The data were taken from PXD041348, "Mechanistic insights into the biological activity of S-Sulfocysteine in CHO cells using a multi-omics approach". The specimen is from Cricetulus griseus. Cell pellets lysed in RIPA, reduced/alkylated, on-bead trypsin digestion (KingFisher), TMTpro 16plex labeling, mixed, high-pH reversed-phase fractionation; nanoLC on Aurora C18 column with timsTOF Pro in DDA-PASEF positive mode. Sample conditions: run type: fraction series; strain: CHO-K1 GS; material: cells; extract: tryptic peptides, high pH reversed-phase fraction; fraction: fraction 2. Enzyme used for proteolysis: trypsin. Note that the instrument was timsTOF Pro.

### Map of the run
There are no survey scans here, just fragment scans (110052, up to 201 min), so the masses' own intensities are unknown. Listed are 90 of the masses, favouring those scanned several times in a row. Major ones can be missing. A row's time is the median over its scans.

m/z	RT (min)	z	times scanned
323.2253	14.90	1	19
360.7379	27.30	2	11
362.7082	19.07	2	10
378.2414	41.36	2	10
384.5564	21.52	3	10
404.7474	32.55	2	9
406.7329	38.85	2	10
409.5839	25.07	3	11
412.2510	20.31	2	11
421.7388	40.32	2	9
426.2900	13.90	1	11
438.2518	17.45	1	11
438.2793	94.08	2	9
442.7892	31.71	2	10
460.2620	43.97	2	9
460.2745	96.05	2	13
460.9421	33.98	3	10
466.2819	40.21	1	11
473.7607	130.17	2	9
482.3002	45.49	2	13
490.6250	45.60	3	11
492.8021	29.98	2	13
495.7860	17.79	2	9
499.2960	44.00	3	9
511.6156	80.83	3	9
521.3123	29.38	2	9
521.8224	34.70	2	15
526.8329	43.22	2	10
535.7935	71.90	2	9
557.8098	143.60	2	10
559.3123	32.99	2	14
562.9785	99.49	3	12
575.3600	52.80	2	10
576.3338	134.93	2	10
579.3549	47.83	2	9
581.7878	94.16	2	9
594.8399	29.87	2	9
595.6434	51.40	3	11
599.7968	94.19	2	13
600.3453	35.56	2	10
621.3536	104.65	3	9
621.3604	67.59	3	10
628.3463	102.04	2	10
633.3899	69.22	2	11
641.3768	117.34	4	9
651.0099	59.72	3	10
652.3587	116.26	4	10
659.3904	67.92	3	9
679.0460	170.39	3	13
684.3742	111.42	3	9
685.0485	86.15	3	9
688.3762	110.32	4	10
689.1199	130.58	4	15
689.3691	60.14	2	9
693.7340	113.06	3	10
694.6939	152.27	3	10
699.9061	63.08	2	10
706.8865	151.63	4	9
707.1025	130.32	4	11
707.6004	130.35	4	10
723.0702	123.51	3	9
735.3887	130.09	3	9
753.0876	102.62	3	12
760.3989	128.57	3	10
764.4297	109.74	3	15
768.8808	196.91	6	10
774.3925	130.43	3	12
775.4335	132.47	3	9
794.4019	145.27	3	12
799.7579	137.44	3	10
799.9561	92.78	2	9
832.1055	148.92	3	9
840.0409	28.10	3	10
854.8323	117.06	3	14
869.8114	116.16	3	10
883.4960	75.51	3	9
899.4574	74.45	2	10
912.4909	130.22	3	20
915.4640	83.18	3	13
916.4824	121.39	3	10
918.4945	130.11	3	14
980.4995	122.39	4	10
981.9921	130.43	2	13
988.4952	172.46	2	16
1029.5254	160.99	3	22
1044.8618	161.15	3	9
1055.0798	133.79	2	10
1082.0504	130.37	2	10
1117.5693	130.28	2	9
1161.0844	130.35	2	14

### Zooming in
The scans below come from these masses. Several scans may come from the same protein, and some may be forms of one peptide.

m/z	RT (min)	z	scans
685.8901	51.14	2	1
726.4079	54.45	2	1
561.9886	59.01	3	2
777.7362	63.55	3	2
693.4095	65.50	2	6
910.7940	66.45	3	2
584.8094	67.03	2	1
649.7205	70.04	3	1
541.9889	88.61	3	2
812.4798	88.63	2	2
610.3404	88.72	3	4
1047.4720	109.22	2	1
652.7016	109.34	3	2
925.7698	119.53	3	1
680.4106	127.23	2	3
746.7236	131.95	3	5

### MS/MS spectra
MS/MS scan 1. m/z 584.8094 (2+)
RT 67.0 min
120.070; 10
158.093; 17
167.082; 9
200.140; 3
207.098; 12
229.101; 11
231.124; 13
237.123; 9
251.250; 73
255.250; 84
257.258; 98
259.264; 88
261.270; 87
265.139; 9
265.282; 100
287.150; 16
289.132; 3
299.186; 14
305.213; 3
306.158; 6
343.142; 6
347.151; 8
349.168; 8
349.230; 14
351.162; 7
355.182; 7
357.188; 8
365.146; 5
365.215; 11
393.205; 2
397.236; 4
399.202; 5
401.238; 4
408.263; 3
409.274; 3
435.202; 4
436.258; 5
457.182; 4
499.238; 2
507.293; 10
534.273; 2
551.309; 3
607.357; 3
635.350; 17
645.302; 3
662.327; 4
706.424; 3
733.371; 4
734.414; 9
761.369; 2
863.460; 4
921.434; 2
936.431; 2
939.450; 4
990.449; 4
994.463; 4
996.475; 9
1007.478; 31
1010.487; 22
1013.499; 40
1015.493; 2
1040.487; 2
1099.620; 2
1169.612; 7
Ranking: {"[TMTpro]-MAQVEMR": "probable"}
Fragment matches: y2+ (306.16), y3+ (435.20), y4+ (534.27), y5+ (662.33), y6+ (733.37), b1+ (436.26), b2+ (507.29), b3+ (635.35), b4+ (734.41), b5+ (863.46), y1-NH3+ (158.09), y2-NH3+ (289.13), y5-NH3+ (645.30), a1+ (408.26), a3+ (607.36), a4+ (706.42), cleaved tag (305.21)

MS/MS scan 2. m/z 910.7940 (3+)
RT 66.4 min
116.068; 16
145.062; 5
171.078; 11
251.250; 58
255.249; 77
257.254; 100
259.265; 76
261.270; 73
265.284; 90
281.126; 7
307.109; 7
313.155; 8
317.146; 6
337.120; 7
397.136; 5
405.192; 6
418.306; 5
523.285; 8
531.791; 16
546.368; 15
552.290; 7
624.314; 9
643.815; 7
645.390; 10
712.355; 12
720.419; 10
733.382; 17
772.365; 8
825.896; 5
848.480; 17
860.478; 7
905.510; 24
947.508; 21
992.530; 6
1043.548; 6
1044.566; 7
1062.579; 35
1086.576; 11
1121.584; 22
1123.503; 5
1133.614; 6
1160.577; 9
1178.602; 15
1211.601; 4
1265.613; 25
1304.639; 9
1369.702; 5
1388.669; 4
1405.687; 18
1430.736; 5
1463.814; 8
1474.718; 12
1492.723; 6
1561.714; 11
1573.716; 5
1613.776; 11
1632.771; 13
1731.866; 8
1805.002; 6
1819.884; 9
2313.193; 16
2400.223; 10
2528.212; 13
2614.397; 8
Ranking: {"[TMTpro]-LQSSQGSEGSGTSSAPDK[TMTpro]SQSP": "confident"}
Fragment matches: y7+ (1062.58), y7++ (531.79), y8+ (1133.61), y12++ (733.38), b1+ (418.31), b2+ (546.37), b4+ (720.42), b5+ (848.48), b6+ (905.51), b7+ (992.53), b8+ (1121.58), b9+ (1178.60), b10+ (1265.61), b18+ (2313.19), b19+ (2400.22), y3-H2O+ (313.16), y6-H2O+ (947.51), y7-H2O+ (1044.57), y7-NH3++ (523.29), b9-H2O+ (1160.58), b11-H2O+ (1304.64), b12-H2O+ (1405.69), b13-H2O+ (1492.72), int(PDK[TMTpro]) (645.39), int(PDK[TMTpro]SQ) (860.48)

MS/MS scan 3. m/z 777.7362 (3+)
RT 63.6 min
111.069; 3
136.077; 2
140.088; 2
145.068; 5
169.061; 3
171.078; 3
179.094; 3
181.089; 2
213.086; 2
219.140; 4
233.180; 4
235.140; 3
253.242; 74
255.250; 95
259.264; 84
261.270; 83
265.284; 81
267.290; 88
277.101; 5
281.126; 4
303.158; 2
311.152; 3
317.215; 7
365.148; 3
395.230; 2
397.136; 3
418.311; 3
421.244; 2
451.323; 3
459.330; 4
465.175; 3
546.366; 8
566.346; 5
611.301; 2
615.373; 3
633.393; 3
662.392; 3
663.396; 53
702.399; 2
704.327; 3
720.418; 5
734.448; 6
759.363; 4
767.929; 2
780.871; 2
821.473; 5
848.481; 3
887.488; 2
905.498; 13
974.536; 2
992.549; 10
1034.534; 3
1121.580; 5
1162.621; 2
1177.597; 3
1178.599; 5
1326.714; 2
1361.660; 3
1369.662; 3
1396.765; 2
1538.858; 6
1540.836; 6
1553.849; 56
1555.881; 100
Relative to scan 2, this peptide measures about 399.17 Da lighter. The peaks in common include that scan's b2+, b4+, b5+, b6+, b7+, b8+ and b9+. Moved by the same mass: scan 2's y7+ to 663.40 (y3+ here), y8+ to 734.45 (y4+ here).
Ranking: {"[TMTpro]-LQSSQGSEGSGTSSAPDK[TMTpro]": "probable"}
Fragment matches: y1+ (451.32), y2+ (566.35), y3+ (663.40), y4+ (734.45), y5+ (821.47), b2+ (546.37), b3+ (633.39), b4+ (720.42), b5+ (848.48), b6+ (905.50), b7+ (992.55), b8+ (1121.58), b9+ (1178.60), b3-H2O+ (615.37), b4-H2O+ (702.40), b6-H2O+ (887.49), b7-H2O+ (974.54)

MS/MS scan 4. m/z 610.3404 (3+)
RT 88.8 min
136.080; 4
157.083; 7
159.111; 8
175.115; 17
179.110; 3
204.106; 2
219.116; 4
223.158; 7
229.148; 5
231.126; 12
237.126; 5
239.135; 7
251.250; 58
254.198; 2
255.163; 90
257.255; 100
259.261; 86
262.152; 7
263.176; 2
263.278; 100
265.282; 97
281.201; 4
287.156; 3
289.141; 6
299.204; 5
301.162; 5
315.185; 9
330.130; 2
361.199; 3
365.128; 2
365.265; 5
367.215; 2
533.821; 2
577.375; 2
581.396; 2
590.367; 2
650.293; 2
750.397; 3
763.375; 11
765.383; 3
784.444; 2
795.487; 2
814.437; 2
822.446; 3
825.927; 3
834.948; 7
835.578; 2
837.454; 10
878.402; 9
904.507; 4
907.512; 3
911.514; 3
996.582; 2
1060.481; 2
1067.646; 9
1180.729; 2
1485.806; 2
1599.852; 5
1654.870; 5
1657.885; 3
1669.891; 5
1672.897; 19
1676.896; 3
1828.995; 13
Ranking: {"[TMTpro]-K[TMTpro]VDDIIC[Carbamidomethyl]DSR": "probable"}
Fragment matches: y2+ (262.15), y5+ (650.29), y6+ (763.38), y7+ (878.40), b4++ (533.82), b5++ (590.37), b8++ (784.44), b9+ (1654.87)

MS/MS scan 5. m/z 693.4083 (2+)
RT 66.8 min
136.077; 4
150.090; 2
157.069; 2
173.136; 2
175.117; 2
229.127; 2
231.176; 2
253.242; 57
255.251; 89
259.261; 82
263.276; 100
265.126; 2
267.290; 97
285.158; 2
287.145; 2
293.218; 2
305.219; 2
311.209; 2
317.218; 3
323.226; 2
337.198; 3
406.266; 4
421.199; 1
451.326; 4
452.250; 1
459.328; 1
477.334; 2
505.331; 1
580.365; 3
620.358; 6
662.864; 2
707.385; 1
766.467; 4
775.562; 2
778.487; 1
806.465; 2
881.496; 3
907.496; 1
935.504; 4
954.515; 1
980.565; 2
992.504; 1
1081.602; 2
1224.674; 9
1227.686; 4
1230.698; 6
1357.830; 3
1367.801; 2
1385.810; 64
Ranking: {"[TMTpro]-TVDSVEK[TMTpro]": "likely"}
Fragment matches: y1+ (451.33), y2+ (580.37), y4+ (766.47), y5+ (881.50), y6+ (980.57), b1+ (406.27), b2+ (505.33), b3+ (620.36), b4+ (707.39), b5+ (806.47), b6+ (935.50), a2+ (477.33)

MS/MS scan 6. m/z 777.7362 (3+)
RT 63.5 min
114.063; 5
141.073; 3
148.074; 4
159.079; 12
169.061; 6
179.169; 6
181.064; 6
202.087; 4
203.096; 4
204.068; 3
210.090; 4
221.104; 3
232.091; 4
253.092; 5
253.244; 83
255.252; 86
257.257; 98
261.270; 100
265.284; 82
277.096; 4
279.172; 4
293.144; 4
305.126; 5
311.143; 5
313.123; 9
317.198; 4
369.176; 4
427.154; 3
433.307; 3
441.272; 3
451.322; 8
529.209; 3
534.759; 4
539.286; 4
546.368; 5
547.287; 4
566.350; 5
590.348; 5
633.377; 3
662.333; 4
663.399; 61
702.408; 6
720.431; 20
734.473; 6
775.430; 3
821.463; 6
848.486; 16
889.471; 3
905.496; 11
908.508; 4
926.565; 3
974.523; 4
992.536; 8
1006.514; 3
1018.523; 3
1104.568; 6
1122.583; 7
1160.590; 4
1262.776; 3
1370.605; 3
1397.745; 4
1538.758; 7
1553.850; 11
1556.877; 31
The same precursor as scan 3 and at about the same time. Shared peaks include scan 3's b4+, b5+, b6+, b7+, y1+, y2+, y3+ and y5+.
Ranking: {"[TMTpro]-LQSSQGSEGSGTSSAPDK[TMTpro]": "confident"}
Fragment matches: y1+ (451.32), y2+ (566.35), y3+ (663.40), y5+ (821.46), y6+ (908.51), b2+ (546.37), b3+ (633.38), b4+ (720.43), b5+ (848.49), b6+ (905.50), b7+ (992.54), b4-H2O+ (702.41), b7-H2O+ (974.52), b8-NH3+ (1104.57), b9-H2O+ (1160.59)

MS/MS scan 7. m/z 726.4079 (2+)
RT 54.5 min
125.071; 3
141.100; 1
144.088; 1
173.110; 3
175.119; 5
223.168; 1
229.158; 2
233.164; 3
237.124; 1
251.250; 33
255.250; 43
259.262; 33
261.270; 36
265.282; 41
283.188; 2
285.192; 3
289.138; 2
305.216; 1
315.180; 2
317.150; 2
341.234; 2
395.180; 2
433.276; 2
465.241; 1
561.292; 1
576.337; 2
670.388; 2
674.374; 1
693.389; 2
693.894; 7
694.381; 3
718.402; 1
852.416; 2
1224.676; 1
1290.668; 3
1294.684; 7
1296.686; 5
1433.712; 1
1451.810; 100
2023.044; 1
Ranking: {"[TMTpro]-GASGSTAVAATVR": "possible"}
Fragment matches: y1+ (175.12), b2+ (433.28), y7-NH3+ (670.39), precursor+ (1451.81), cleaved tag (305.22)

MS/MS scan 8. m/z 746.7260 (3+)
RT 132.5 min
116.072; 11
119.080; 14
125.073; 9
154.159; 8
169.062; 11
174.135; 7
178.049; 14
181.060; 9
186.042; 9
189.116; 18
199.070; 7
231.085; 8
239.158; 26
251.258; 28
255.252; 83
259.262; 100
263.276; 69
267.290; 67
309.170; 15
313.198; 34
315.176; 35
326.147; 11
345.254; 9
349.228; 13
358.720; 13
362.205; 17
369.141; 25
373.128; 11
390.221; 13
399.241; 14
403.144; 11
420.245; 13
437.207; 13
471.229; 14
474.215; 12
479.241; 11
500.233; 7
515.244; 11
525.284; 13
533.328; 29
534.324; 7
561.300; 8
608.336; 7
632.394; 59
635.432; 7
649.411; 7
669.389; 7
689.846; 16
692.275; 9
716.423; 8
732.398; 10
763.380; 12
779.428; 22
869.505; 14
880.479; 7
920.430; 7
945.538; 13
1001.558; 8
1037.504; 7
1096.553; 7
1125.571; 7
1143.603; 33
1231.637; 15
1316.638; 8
Ranking: unknown

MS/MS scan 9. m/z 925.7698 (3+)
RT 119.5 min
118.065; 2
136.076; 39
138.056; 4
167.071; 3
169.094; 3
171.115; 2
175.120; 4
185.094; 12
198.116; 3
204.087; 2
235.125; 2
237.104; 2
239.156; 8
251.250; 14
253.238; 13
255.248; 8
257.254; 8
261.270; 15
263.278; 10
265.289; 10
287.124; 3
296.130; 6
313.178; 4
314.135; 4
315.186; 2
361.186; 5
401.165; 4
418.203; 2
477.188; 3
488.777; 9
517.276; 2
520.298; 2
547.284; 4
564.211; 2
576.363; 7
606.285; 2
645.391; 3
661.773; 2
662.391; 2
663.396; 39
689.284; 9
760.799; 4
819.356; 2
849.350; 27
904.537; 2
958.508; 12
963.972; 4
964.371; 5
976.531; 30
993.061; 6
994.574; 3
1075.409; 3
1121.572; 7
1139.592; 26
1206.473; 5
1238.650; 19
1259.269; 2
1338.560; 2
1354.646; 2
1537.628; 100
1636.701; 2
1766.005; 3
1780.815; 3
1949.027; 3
Ranking: {"[TMTpro]-SLASPTDYVPSFNQDPSSC[Carbamidomethyl]GEGR": "confident"}
Fragment matches: y1+ (175.12), y3+ (361.19), y4+ (418.20), y8+ (849.35), y9+ (964.37), y11+ (1206.47), y14+ (1537.63), y15+ (1636.70), b3+ (576.36), b4+ (663.40), b7+ (976.53), b8+ (1139.59), b9+ (1238.65), y10-NH3+ (1075.41), y14-NH3++ (760.80), b4-H2O+ (645.39), b7-H2O+ (958.51), b8-H2O+ (1121.57), int(PTD) (314.14), int(SPTD) (401.17), int(PSFNQD) (689.28), Y immonium (136.08)

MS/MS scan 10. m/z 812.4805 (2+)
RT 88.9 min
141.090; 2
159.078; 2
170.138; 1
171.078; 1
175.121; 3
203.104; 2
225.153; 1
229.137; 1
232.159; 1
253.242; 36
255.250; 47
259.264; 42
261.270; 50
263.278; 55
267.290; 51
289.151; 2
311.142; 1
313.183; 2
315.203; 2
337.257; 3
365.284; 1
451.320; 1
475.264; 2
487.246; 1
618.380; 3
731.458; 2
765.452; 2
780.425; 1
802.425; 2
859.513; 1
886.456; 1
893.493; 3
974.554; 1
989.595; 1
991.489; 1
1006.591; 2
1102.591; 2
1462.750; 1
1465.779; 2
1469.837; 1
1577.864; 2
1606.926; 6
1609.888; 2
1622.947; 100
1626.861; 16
Ranking: {"[TMTpro]-AELLQNEAK[TMTpro]": "probable"}
Fragment matches: y1+ (451.32), y4+ (765.45), y5+ (893.49), y6+ (1006.59), b3+ (618.38), b4+ (731.46), b5+ (859.51), b7+ (1102.59)

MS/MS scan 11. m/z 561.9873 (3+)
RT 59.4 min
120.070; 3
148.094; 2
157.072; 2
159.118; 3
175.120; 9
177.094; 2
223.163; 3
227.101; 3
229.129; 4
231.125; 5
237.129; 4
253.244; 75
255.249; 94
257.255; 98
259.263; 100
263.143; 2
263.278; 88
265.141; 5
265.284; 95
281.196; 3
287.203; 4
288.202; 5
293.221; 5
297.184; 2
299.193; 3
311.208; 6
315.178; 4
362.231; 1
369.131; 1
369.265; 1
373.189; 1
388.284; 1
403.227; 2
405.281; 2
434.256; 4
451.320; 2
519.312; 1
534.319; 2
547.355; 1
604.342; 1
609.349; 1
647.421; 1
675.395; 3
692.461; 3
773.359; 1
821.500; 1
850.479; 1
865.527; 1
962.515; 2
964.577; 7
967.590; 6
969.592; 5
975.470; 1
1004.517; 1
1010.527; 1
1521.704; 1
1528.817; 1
Ranking: {"[TMTpro]-VDK[TMTpro]SNEDLR": "probable"}
Fragment matches: y1+ (175.12), y2+ (288.20), y3+ (403.23), b2+ (519.31)

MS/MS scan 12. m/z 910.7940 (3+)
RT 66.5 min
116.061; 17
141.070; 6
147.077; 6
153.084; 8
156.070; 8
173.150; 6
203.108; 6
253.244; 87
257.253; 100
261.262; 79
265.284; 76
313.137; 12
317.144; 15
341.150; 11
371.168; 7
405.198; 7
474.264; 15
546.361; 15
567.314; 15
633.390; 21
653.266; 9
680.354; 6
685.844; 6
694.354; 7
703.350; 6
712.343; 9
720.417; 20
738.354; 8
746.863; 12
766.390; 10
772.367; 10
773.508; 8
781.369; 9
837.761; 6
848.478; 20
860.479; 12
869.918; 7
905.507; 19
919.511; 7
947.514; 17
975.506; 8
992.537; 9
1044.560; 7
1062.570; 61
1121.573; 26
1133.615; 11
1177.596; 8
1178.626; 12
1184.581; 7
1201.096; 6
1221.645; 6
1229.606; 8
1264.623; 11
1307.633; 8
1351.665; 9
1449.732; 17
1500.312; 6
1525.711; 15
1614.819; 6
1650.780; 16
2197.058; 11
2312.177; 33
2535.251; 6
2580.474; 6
Same precursor as scan 2 and at about the same time. The peaks in common include that scan's b2+, b4+, b5+, b6+, b7+, b8+, y7+ and y8+.
Ranking: {"[TMTpro]-LQSSQGSEGSGTSSAPDK[TMTpro]SQSP": "probable"}
Fragment matches: y7+ (1062.57), y8+ (1133.62), y8++ (567.31), y15++ (869.92), b2+ (546.36), b3+ (633.39), b4+ (720.42), b5+ (848.48), b6+ (905.51), b7+ (992.54), b8+ (1121.57), b20++ (1264.62), y6-H2O+ (947.51), y6-H2O++ (474.26), y7-H2O+ (1044.56), b7-NH3+ (975.51), b15-H2O+ (1650.78), int(PDK[TMTpro]SQ) (860.48)

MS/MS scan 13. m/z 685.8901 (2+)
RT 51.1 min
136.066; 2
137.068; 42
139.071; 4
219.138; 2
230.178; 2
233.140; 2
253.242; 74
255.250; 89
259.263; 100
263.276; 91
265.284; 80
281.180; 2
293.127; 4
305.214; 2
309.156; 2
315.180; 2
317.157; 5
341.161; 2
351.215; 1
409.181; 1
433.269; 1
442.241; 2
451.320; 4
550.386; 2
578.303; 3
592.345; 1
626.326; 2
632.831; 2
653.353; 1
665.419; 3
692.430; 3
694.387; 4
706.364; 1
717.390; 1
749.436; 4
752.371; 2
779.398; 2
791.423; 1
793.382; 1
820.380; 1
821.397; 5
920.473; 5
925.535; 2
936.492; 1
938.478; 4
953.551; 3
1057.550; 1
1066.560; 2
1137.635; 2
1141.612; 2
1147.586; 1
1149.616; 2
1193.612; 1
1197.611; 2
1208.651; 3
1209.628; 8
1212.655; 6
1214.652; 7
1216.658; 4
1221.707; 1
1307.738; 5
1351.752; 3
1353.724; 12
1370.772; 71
Ranking: {"[TMTpro]-QSADDVK[TMTpro]": "probable"}
Fragment matches: y1+ (451.32), y2+ (550.39), y3+ (665.42), b1+ (433.27), b4+ (706.36), b5+ (821.40), b6+ (920.47), precursor+ (1370.77), cleaved tag (305.21)

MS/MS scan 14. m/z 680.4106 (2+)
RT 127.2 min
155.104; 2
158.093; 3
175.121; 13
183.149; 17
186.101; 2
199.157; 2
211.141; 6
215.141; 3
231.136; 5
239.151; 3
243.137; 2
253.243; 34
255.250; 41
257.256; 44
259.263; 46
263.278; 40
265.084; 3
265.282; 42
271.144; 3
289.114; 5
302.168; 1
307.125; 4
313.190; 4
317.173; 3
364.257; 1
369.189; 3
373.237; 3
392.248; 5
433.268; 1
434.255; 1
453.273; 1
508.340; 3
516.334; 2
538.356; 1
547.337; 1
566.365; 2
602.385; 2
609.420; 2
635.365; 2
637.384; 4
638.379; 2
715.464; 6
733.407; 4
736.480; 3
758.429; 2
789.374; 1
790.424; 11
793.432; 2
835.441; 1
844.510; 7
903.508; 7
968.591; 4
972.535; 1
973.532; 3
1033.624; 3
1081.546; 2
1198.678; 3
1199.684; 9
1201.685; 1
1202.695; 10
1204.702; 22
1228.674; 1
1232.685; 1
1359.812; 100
Ranking: {"[TMTpro]-SPLLEIVER": "probable"}
Fragment matches: y1+ (175.12), y6+ (758.43), y8+ (968.59), b1+ (392.25), b3+ (602.39), b4+ (715.46), b5+ (844.51), y1-NH3+ (158.09), a1+ (364.26), precursor+ (1359.81)
Probably co-isolated: [TMTpro]-EIADGLC[Carbamidomethyl]LEVEGK[TMTpro]/3 at m/z 681.04, with y2+ (508.34), y3+ (637.38), b4+ (733.41), b5+ (790.42), b6+ (903.51)

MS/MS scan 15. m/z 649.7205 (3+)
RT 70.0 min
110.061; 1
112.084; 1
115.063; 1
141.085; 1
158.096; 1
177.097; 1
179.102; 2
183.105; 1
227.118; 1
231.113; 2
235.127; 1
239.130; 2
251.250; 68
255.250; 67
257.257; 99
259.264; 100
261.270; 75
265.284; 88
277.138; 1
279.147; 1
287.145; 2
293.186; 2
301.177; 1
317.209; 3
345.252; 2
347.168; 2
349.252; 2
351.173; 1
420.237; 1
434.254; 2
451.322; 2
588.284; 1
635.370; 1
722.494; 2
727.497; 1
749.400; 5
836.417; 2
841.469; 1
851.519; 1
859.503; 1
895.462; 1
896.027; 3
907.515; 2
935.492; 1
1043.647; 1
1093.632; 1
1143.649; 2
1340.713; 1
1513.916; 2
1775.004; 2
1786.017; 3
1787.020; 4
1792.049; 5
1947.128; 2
Ranking: {"[TMTpro]-ETVDSVEK[TMTpro]K[TMTpro]": "probable"}
Fragment matches: y1+ (451.32), y8+ (1513.92), b1+ (434.25), b4+ (749.40), b5+ (836.42), b6+ (935.49)

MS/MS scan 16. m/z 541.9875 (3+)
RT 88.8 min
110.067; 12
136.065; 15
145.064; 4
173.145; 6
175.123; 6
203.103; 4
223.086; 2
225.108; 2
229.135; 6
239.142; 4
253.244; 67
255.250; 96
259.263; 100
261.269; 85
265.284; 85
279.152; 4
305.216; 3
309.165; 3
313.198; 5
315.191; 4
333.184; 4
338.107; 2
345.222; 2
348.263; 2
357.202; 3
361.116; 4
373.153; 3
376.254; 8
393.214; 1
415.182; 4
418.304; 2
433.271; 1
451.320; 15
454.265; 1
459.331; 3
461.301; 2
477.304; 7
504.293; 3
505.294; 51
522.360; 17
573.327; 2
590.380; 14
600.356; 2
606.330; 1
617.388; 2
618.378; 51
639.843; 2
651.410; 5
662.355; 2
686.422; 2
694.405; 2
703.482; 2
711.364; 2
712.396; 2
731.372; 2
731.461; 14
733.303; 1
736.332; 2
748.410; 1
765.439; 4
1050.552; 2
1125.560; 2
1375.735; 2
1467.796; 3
Same neutral mass as scan 10, at another charge and at about the same time. The peaks in common include scan 10's b3+, b4+, y1+ and y4+.
Ranking: {"[TMTpro]-AELLQNEAK[TMTpro]": "confident"}
Fragment matches: y1+ (451.32), y2+ (522.36), y3+ (651.41), y4+ (765.44), b1+ (376.25), b2+ (505.29), b3+ (618.38), b4+ (731.46), y4-NH3+ (748.41), b3-H2O+ (600.36), a1+ (348.26), a2+ (477.30), a3+ (590.38), cleaved tag (305.22)

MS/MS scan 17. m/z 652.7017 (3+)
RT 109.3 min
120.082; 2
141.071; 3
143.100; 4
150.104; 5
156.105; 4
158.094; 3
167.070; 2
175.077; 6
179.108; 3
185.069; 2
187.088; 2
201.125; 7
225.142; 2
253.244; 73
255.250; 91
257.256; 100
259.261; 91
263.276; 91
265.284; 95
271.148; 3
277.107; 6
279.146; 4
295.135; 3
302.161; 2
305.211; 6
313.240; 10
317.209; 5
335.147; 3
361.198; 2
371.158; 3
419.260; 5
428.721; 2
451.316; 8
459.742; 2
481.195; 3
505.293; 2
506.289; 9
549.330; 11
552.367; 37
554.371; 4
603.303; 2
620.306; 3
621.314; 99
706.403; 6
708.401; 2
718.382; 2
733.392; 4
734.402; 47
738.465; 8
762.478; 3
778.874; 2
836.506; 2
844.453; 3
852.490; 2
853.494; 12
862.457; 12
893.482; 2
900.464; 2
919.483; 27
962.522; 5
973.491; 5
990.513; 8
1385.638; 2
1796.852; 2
Ranking: {"[TMTpro]-NSDIQGALDSVTK[TMTpro]": "confident"}
Fragment matches: y1+ (451.32), y2+ (552.37), y4+ (738.47), y5+ (853.49), b1+ (419.26), b2+ (506.29), b3+ (621.31), b4+ (734.40), b5+ (862.46), b6+ (919.48), b7+ (990.51), b3-H2O+ (603.30), b5-H2O+ (844.45), b7-NH3+ (973.49), a4+ (706.40), a7+ (962.52)

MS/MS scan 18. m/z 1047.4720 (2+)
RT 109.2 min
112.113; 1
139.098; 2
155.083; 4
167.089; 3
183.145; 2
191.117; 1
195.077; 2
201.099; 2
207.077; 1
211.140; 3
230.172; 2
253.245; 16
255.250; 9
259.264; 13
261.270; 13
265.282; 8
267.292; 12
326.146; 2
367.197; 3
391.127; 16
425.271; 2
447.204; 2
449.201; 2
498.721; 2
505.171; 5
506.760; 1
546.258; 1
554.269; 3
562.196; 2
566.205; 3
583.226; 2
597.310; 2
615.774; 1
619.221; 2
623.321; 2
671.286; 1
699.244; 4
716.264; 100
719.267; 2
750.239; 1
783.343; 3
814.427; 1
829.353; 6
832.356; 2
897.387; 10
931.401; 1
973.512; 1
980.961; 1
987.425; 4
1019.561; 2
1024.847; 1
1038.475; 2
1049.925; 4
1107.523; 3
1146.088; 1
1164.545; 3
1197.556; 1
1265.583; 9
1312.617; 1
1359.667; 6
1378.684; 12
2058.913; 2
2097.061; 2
Ranking: {"[TMTpro]-SC[Carbamidomethyl]AC[Carbamidomethyl]NPLGTIPGGNPC[Carbamidomethyl]D": "confident"}
Fragment matches: y3+ (391.13), y4+ (505.17), y5+ (562.20), y6+ (619.22), y7+ (716.26), y8+ (829.35), y10+ (987.43), y12+ (1197.56), b3+ (623.32), b4+ (783.34), b5+ (897.39), b7+ (1107.52), b8+ (1164.55), b9+ (1265.58), b10+ (1378.68), y7-NH3+ (699.24), precursor-H2O++ (1038.48), int(PG) (155.08), int(PGGN) (326.15), int(PGGNPC[Carbamidomethyl]) (583.23)

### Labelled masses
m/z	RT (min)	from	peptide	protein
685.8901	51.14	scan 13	[TMTpro]-QSADDVK[TMTpro]	Laminin subunit beta-1 (A0A061I094)
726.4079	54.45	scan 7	[TMTpro]-GASGSTAVAATVR (uncertain)	Cog5, if the peptide is right
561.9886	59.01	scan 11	[TMTpro]-VDK[TMTpro]SNEDLR	Laminin subunit beta-1 (A0A061I094)
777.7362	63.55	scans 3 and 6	[TMTpro]-LQSSQGSEGSGTSSAPDK[TMTpro]	Mrps2
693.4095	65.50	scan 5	[TMTpro]-TVDSVEK[TMTpro] (uncertain)	Laminin subunit beta-1 (A0A061I094), if the peptide is right
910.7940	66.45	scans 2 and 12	[TMTpro]-LQSSQGSEGSGTSSAPDK[TMTpro]SQSP	Mrps2
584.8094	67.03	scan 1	[TMTpro]-MAQVEMR	Laminin subunit beta-1 (A0A061I094)
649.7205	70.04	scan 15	[TMTpro]-ETVDSVEK[TMTpro]K[TMTpro]	Laminin subunit beta-1 (A0A061I094)
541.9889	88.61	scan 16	[TMTpro]-AELLQNEAK[TMTpro]	Laminin subunit beta-1 (A0A061I094)
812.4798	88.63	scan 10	[TMTpro]-AELLQNEAK[TMTpro]	Laminin subunit beta-1 (A0A061I094)
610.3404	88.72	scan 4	[TMTpro]-K[TMTpro]VDDIIC[Carbamidomethyl]DSR	Laminin subunit beta-1 (A0A061I094)
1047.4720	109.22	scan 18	[TMTpro]-SC[Carbamidomethyl]AC[Carbamidomethyl]NPLGTIPGGNPC[Carbamidomethyl]D	Laminin subunit beta-1 (A0A061I094)
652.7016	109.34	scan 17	[TMTpro]-NSDIQGALDSVTK[TMTpro]	Laminin subunit beta-1 (A0A061I094)
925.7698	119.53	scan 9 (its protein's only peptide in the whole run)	[TMTpro]-SLASPTDYVPSFNQDPSSC[Carbamidomethyl]GEGR	Tssc4 (rests on one peptide)
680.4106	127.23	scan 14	[TMTpro]-SPLLEIVER	Twf1
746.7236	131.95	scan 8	unassigned	-

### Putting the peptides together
- Scans 1, 4, 10, 11, 13, 15, 16, 17 and 18: 8 peptides of Laminin subunit beta-1 (H671_5g13632, A0A061I094). These scans cover residues 258-267, 531-547, 1292-1300, 1338-1344, 1385-1397, 1567-1575, 1755-1761 and 1793-1801 of its 1860 residues. Scan 5 may belong here too.
- Scans 2, 3, 6 and 12: 2 peptides of Small ribosomal subunit protein uS2m (Mrps2, A0A9J7JMF0). These scans cover residues 280-301 of its 301 residues.